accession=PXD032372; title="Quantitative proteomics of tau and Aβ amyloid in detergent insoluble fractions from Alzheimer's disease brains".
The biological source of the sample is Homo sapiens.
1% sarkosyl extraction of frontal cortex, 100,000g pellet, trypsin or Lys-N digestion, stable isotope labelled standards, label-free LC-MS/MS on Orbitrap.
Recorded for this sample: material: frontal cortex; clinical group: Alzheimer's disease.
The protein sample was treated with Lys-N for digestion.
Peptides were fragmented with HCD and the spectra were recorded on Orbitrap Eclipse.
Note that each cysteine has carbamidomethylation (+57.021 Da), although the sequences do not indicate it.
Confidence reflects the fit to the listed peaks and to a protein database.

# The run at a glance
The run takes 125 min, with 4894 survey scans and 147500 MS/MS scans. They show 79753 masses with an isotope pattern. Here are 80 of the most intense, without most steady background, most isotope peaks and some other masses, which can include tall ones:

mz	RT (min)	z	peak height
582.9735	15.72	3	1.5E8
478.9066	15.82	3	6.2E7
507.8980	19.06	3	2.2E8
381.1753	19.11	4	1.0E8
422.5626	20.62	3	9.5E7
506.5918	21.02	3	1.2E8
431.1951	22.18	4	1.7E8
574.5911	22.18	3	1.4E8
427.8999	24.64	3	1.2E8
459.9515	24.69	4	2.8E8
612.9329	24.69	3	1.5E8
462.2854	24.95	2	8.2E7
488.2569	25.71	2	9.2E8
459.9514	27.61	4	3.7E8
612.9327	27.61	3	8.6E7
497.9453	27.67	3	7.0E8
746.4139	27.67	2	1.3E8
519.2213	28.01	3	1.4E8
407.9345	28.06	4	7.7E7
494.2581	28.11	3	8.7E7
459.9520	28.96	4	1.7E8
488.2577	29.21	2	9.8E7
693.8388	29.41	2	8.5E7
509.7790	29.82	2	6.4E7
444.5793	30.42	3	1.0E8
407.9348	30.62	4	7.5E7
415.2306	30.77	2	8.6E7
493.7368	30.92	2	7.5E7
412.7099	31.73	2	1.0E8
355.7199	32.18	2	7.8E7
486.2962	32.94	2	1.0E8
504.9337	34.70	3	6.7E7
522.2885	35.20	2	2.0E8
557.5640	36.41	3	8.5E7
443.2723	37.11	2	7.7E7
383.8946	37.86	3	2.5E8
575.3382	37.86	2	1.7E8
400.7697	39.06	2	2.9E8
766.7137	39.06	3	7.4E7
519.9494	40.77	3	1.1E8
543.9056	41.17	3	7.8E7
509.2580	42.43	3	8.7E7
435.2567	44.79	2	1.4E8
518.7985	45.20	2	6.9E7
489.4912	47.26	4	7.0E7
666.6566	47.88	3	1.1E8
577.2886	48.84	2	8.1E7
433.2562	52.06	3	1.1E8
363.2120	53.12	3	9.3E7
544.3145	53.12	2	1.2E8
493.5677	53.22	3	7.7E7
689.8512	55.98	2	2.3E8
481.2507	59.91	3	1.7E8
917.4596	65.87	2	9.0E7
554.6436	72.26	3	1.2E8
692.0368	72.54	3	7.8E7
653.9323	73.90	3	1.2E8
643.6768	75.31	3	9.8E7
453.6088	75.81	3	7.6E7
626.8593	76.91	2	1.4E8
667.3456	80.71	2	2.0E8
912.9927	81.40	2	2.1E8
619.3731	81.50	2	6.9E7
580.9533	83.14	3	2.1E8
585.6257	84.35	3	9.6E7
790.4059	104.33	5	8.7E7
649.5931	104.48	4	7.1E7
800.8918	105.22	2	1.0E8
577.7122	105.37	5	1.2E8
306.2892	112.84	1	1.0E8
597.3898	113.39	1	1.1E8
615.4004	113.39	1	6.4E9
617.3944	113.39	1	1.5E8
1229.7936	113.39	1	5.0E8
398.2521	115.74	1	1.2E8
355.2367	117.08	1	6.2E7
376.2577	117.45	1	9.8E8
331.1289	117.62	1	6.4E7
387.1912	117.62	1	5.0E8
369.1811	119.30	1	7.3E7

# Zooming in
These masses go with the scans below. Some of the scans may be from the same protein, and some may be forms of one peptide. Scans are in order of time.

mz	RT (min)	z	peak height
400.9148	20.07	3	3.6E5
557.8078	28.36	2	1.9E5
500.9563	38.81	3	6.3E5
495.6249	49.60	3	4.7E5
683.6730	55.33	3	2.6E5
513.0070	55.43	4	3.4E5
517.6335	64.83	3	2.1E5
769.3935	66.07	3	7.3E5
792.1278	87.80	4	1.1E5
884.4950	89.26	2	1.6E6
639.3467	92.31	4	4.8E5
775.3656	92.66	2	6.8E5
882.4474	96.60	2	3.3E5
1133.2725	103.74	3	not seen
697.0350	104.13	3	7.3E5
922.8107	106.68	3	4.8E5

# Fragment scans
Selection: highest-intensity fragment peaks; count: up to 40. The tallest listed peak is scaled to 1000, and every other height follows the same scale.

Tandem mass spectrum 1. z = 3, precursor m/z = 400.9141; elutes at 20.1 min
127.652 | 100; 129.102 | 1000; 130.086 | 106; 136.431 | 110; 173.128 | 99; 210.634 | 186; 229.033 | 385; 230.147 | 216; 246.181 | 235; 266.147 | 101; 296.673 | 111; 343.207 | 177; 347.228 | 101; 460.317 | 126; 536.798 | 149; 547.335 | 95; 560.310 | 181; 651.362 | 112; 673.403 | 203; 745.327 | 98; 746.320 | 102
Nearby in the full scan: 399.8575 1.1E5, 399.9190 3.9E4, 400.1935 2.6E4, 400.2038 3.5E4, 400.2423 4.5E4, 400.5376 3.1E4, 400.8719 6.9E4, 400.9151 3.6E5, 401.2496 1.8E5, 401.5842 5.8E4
Call: KKPTQASITKV (prob. 99%)
Interpreted peaks: 246.181 [y2] | 347.228 [y3] | 460.317 [y4] | 547.335 [y5] | 129.102 [b2++]

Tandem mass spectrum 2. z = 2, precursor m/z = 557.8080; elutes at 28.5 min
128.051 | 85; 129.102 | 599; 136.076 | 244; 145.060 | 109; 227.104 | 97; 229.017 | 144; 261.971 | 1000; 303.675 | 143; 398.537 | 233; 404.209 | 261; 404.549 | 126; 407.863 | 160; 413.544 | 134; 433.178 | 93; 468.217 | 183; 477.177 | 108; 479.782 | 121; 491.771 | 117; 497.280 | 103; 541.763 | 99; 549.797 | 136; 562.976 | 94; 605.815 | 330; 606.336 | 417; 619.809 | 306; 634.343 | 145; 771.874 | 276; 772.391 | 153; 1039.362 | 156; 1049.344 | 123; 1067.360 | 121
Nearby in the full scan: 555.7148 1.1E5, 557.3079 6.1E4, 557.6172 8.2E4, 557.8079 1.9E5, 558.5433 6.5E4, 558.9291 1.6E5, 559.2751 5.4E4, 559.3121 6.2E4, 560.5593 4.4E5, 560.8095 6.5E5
Call: unknown

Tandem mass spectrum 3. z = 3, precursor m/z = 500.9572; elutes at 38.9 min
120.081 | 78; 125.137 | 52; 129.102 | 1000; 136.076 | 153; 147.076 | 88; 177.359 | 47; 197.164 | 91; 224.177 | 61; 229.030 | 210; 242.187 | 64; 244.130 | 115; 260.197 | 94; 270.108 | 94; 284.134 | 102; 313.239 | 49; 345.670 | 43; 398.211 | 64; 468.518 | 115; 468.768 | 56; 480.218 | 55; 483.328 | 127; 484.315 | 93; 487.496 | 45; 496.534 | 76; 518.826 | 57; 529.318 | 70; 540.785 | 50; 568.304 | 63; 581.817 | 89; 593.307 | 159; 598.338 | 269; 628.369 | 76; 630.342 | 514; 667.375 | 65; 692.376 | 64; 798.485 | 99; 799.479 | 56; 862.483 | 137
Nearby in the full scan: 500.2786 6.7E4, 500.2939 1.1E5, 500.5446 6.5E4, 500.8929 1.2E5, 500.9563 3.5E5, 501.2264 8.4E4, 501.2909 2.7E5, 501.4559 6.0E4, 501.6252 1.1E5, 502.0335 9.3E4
Call: KLPGDKGLVLM(ox)SRA (prob. 99%)
Interpreted peaks: 480.218 [y4] | 593.307 [y5] | 692.376 [y6] | 862.483 [y8] | 581.817 [y11++] | 630.342 [y12++] | 242.187 [b2] | 798.485 [y8-CH4SO] | 224.177 [b2-H2O] | 270.108 [internal PGD]

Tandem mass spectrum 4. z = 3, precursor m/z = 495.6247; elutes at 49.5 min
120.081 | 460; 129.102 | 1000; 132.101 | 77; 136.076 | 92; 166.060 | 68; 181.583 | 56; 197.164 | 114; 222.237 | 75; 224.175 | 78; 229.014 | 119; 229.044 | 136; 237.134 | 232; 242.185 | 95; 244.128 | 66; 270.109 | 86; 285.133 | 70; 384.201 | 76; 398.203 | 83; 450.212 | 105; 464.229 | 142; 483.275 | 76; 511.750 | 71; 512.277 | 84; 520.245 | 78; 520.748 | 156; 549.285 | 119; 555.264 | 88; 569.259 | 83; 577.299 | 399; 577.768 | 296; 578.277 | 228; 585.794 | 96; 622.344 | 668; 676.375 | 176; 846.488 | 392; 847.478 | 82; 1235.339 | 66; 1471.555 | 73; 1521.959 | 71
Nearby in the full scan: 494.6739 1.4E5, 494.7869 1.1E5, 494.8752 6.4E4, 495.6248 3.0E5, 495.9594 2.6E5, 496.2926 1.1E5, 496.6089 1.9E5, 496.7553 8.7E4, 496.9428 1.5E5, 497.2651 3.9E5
Compared with scan 3, the neutral mass is about 16.00 Da lighter. Recurring here: scan 3's b2. Moved by the same mass, divided by the ion's charge: scan 3's y4 to 464.229, y6 to 676.375, y8 to 846.488, y12++ to 622.344.
Call: KLPGDKGLVLMSRA (prob. 90%)
Interpreted peaks: 464.229 [y4] | 676.375 [y6] | 846.488 [y8] | 622.344 [y12++] | 242.185 [b2] | 224.175 [b2-H2O] | 270.109 [internal PGD] | 398.203 [internal PGDK]

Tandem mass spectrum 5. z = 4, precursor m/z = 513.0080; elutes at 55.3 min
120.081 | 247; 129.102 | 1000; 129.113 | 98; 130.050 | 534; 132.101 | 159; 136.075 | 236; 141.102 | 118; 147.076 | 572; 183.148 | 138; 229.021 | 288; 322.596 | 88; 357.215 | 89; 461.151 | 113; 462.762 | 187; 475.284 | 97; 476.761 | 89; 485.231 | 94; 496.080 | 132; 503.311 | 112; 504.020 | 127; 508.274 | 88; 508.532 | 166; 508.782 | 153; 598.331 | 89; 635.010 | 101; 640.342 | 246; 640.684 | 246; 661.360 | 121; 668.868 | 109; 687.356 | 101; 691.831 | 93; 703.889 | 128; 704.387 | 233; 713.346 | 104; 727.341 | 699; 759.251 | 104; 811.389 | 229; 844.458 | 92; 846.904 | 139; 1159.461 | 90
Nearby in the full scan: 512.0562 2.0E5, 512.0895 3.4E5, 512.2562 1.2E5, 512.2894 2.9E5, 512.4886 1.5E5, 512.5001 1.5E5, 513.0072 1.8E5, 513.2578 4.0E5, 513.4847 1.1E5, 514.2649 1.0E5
Call: KWLNVHYHCSGAPAAPLQ (prob. 90%)
Interpreted peaks: 147.076 [y1] | 357.215 [y3] | 691.831 [b11++] | 727.341 [b12++] | 485.231 [b12+++] | 811.389 [b14++] | 846.904 [b15++] | 130.050 [y1-NH3] | 136.075 [Y immonium]

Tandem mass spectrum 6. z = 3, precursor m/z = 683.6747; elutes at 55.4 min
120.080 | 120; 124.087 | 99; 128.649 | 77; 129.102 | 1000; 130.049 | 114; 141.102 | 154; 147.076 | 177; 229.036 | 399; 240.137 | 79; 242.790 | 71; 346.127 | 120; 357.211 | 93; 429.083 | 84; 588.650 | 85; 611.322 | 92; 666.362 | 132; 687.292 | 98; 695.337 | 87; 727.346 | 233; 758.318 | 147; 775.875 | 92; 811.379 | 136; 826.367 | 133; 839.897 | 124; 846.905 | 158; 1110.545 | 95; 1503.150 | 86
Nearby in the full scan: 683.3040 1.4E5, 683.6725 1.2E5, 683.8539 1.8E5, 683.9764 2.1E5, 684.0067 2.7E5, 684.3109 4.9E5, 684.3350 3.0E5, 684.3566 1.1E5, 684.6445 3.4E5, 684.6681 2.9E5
The same neutral mass as scan 5, at another charge and at about the same time. Recurring here: scan 5's b12++, b14++, b15++, y1 and y3.
Call: KWLNVHYHCSGAPAAPLQ (prob. 90%)
Interpreted peaks: 147.076 [y1] | 357.211 [y3] | 727.346 [b12++] | 775.875 [b13++] | 811.379 [b14++] | 846.905 [b15++] | 130.049 [y1-NH3]

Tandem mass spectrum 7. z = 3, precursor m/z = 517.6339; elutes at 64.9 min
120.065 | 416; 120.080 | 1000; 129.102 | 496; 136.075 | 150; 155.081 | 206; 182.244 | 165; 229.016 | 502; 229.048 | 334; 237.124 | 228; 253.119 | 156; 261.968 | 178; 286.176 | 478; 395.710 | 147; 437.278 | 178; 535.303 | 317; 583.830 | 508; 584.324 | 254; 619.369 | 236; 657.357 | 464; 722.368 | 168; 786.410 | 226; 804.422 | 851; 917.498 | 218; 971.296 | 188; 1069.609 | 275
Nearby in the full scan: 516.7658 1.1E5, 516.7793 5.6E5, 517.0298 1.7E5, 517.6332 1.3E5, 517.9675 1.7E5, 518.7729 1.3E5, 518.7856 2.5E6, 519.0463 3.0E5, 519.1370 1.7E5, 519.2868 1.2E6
Call: KETQRLLAEPVPGI (prob. 60%)
Interpreted peaks: 286.176 [y3] | 1069.609 [b9] | 535.303 [b9++] | 583.830 [b10++]

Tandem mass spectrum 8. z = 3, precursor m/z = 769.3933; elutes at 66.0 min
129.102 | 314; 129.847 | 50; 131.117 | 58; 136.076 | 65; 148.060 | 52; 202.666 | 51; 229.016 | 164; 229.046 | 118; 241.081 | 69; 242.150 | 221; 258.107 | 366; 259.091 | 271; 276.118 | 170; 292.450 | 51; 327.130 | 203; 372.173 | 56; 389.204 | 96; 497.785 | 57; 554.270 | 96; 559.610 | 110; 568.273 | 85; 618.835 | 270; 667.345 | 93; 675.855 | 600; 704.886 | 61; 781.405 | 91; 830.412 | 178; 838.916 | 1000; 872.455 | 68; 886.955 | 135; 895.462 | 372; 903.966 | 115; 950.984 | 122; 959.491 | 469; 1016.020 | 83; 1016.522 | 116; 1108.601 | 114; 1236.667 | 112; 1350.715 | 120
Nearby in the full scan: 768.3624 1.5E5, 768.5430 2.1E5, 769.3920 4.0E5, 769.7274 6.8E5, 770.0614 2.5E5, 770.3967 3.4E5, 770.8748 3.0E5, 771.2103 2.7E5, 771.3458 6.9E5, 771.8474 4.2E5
Call: KGAGPEIRDAIQNPNDIQLQE (prob. 90%)
Interpreted peaks: 148.060 [y1] | 276.118 [y2] | 389.204 [y3] | 1108.601 [b11] | 1236.667 [b12] | 618.835 [b12++] | 1350.715 [b13] | 675.855 [b13++] | 781.405 [b15++] | 838.916 [b16++] | 895.462 [b17++] | 959.491 [b18++] | 1016.020 [b19++] | 258.107 [y2-H2O] | 259.091 [y2-NH3] | 372.173 [y3-NH3] | 667.345 [b13-NH3++] | 830.412 [b16-NH3++] | 886.955 [b17-NH3++] | 950.984 [b18-NH3++] | 242.150 [internal IQ] | 327.130 [internal PND] | 568.273 [internal PNDIQ] | 1016.522 [b19++ isotope]

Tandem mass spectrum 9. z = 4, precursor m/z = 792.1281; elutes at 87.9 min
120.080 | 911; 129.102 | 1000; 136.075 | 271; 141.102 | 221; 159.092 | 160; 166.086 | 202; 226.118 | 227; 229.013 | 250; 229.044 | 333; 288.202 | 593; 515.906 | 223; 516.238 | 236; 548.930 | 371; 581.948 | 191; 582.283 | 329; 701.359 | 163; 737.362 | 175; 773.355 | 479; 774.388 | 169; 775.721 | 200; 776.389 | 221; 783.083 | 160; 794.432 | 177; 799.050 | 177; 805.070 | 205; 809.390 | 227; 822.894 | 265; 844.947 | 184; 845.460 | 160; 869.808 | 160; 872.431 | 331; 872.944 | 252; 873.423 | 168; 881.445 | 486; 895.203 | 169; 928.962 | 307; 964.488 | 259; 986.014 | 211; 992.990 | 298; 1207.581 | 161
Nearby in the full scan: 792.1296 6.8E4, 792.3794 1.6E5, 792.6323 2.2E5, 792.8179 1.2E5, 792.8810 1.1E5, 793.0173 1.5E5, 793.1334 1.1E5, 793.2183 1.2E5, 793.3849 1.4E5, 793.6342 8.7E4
Call: KAEPDESNARYFHVVIAGPQDSPFEGGTF (prob. 90%)
Interpreted peaks: 166.086 [y1] | 773.355 [b13++] | 515.906 [b13+++] | 822.894 [b14++] | 548.930 [b14+++] | 872.431 [b15++] | 581.948 [b15+++] | 928.962 [b16++] | 964.488 [b17++] | 992.990 [b18++] | 737.362 [b20+++] | 775.721 [b21+++] | 226.118 [internal AGP] | 120.080 [F immonium] | 136.075 [Y immonium] | 516.238 [b13+++ isotope] | 582.283 [b15+++ isotope]

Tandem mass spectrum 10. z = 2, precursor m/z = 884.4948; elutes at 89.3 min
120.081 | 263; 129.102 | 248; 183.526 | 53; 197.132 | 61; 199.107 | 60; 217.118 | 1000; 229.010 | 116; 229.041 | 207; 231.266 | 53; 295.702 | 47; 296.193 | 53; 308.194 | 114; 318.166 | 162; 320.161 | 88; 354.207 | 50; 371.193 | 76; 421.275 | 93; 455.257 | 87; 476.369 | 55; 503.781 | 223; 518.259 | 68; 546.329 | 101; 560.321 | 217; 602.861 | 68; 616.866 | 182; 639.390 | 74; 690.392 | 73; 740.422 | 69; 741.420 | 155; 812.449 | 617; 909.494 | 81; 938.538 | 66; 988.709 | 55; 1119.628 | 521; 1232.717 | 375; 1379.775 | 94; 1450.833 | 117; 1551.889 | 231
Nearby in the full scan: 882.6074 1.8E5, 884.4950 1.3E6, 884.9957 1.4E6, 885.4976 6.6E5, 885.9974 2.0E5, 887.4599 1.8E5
Call: KPVVSTEAPPIIFATPT (prob. 99%)
Interpreted peaks: 217.118 [y2] | 318.166 [y3] | 741.420 [b7] | 812.449 [b8] | 909.494 [b9] | 455.257 [b9++] | 503.781 [b10++] | 1119.628 [b11] | 560.321 [b11++] | 1232.717 [b12] | 616.866 [b12++] | 1379.775 [b13] | 690.392 [b13++] | 1450.833 [b14] | 1551.889 [b15] | 199.107 [y2-H2O] | 371.193 [y4-H2O] | 518.259 [y5-H2O] | 938.538 [y9-H2O] | 308.194 [b3-NH3] | 320.161 [internal FAT] | 120.081 [F immonium]

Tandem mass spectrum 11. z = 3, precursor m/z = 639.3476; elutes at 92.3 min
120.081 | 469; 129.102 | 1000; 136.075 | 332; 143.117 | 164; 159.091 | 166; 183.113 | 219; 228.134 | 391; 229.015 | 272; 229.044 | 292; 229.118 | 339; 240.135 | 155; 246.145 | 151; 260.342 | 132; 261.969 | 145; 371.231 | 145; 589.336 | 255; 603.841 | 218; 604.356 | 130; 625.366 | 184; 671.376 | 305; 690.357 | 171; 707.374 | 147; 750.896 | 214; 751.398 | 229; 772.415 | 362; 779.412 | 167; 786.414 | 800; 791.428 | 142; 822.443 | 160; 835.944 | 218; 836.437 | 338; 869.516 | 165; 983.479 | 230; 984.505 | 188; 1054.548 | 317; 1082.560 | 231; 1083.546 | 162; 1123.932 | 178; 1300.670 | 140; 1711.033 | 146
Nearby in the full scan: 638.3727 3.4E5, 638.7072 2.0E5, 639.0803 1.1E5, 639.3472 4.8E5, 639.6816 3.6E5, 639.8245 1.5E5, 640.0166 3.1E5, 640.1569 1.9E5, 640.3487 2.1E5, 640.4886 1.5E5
Call: KEIFAPLDERMLGAVQV (prob. 90%)
Interpreted peaks: 246.145 [y2] | 371.231 [b3] | 589.336 [b5] | 750.896 [b13++] | 786.414 [b14++] | 835.944 [b15++] | 228.134 [y2-H2O] | 229.118 [y2-NH3] | 240.135 [b2-H2O] | 120.081 [F immonium] | 751.398 [b13++ isotope]

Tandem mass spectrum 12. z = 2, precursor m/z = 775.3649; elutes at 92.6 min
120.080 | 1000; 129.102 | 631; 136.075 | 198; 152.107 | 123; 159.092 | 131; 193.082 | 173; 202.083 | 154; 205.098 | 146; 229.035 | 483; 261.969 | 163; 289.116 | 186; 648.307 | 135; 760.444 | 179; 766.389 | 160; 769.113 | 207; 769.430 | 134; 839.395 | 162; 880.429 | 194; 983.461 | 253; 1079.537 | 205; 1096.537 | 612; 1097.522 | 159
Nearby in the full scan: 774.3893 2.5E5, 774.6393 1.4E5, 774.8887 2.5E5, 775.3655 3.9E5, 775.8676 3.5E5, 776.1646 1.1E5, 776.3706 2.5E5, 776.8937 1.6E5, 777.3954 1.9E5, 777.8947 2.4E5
Call: KNSQSFFSGLFGGSS (prob. 90%)
Interpreted peaks: 193.082 [y2] | 839.395 [b7] | 983.461 [b9] | 1096.537 [b10] | 289.116 [y4-H2O] | 1079.537 [b10-NH3] | 202.083 [internal NS] | 205.098 [internal FG] | 120.080 [F immonium]

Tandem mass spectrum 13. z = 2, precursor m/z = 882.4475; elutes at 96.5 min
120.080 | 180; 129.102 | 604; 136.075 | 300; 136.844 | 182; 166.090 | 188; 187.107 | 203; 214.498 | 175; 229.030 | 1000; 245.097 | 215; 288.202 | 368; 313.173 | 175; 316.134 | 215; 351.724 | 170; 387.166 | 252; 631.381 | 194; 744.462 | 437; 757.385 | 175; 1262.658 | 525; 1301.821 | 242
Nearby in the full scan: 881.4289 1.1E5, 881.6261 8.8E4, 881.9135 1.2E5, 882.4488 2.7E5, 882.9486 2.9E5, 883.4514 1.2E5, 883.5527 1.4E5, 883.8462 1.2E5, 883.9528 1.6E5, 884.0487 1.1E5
Call: KLELFLPEEYPM(ox)AAP (prob. 90%)
Interpreted peaks: 187.107 [y2] | 631.381 [b5] | 744.462 [b6] | 1262.658 [b10] | 316.134 [internal PM(ox)A] | 120.080 [F immonium] | 136.075 [Y immonium]

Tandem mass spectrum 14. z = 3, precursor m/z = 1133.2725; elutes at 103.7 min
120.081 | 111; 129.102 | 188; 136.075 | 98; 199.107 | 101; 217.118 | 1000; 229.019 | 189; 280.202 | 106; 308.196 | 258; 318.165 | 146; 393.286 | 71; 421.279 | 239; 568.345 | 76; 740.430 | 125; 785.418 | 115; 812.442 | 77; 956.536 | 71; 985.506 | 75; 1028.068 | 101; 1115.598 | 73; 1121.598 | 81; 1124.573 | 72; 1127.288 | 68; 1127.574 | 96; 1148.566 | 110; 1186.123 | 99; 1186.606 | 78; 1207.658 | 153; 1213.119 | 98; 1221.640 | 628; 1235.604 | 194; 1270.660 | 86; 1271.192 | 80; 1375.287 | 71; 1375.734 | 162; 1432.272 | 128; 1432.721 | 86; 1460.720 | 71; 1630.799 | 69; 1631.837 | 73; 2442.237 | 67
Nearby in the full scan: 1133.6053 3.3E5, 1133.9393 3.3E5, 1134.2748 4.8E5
Relative to scan 10, this peptide measures about 1629.82 Da heavier. The peaks in common include that scan's y2 and y3. Moved by the same mass: scan 10's b8 to 2442.237 (b24 here).
Call: KLAGAWASEAYSPQGLKPVVSTEAPPIIFATPT (prob. 90%)
Interpreted peaks: 217.118 [y2] | 318.165 [y3] | 956.536 [y9] | 785.418 [b8] | 985.506 [b10] | 1148.566 [b11] | 1235.604 [b12] | 1460.720 [b14] | 1630.799 [b16] | 1121.598 [b22++] | 1186.123 [b23++] | 2442.237 [b24] | 1221.640 [b24++] | 199.107 [y2-H2O] | 1213.119 [b24-NH3++] | 1432.721 [a14] | 1127.288 [precursor-H2O+++] | 308.196 [internal PPI] | 421.279 [internal PPII] | 568.345 [internal PPIIF] | 120.081 [F immonium] | 136.075 [Y immonium]

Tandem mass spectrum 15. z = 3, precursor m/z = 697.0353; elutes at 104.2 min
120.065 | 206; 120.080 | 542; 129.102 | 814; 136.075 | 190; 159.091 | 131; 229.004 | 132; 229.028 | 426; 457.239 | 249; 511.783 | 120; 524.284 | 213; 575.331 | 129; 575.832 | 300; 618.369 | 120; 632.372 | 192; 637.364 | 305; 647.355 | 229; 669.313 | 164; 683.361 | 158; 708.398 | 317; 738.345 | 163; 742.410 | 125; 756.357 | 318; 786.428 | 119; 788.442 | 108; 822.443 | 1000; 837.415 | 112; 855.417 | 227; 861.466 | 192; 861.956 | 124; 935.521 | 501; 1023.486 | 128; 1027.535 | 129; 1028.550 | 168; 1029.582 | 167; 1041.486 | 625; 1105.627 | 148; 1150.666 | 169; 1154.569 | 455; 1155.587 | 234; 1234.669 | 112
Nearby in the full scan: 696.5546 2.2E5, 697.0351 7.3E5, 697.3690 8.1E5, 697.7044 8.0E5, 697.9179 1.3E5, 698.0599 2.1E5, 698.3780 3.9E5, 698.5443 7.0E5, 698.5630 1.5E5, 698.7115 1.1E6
Call: KEQAPDSVEGLLNALRFTT (prob. 99%)
Interpreted peaks: 120.065 [y1] | 524.284 [y4] | 637.364 [y5] | 708.398 [y6] | 822.443 [y7] | 935.521 [y8] | 1105.627 [y10] | 1234.669 [y11] | 457.239 [b4] | 669.313 [b6] | 756.357 [b7] | 855.417 [b8] | 1041.486 [b10] | 1154.569 [b11] | 861.466 [b16++] | 738.345 [b7-H2O] | 837.415 [b8-H2O] | 1023.486 [b10-H2O] | 120.080 [F immonium]

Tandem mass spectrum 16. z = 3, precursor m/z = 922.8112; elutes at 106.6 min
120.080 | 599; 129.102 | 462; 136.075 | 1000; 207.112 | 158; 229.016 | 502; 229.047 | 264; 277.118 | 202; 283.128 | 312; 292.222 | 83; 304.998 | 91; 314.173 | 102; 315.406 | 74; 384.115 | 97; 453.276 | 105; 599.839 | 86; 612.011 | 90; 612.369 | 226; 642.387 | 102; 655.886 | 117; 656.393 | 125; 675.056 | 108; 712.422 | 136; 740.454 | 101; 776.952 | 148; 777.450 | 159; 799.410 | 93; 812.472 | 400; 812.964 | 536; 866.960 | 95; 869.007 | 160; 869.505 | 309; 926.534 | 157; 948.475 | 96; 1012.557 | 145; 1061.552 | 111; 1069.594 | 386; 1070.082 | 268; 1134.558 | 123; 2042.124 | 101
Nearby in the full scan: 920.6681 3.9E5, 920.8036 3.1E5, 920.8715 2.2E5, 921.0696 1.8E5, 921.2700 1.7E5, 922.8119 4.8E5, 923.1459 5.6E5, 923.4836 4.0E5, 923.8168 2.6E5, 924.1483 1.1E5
Call: KQEIIKVTEQLIEAINNGDFEAYT (prob. 90%)
Interpreted peaks: 283.128 [y2] | 1134.558 [y20++] | 612.369 [b5] | 740.454 [b6] | 655.886 [b11++] | 712.422 [b12++] | 776.952 [b13++] | 812.472 [b14++] | 869.007 [b15++] | 120.080 [b2-H2O++] | 136.075 [Y immonium] | 656.393 [b11++ isotope] | 777.450 [b13++ isotope] | 869.505 [b15++ isotope]

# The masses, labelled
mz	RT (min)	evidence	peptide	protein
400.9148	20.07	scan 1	KKPTQASITKV	STXBP6
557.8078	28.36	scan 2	unlabelled	-
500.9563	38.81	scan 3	KLPGDKGLVLM(ox)SRA	CANX
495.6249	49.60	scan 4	KLPGDKGLVLMSRA	CANX
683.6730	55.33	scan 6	KWLNVHYHCSGAPAAPLQ	CAMK2G
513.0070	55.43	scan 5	KWLNVHYHCSGAPAAPLQ	CAMK2G
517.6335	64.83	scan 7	KETQRLLAEPVPGI (uncertain)	UBE2N (or a close relative), if the peptide is right
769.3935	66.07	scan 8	KGAGPEIRDAIQNPNDIQLQE	CYRIA
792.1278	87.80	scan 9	KAEPDESNARYFHVVIAGPQDSPFEGGTF	UBE2N
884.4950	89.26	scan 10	KPVVSTEAPPIIFATPT	COX7A2L
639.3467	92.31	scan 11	KEIFAPLDERMLGAVQV	STXBP6
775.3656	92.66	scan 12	KNSQSFFSGLFGGSS	NAPA
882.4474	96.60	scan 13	KLELFLPEEYPM(ox)AAP	UBE2N
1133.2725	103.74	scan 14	KLAGAWASEAYSPQGLKPVVSTEAPPIIFATPT	COX7A2L
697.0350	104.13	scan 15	KEQAPDSVEGLLNALRFTT	CYRIA
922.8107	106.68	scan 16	KQEIIKVTEQLIEAINNGDFEAYT	CAMK2D

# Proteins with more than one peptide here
- Scans 1 and 11: 2 peptides of Syntaxin-binding protein 6 (STXBP6, Q8NFX7). These scans cover residues 9-25 and 55-65 of its 210 residues.
- Scans 8 and 15: 2 peptides of CYFIP-related Rac1 interactor A (CYRIA, Q9H0Q0). These scans cover residues 56-76 and 288-306 of its 323 residues.
- Scans 9 and 13: 2 peptides of Ubiquitin-conjugating enzyme E2 N (UBE2N, P61088). These scans cover residues 24-67 of its 152 residues. Scan 7 may belong here too.
- Scans 10 and 14: 2 peptides of Cytochrome c oxidase subunit 7A2-like, mitochondrial (COX7A2L, O14548). These scans cover residues 11-43 of its 114 residues.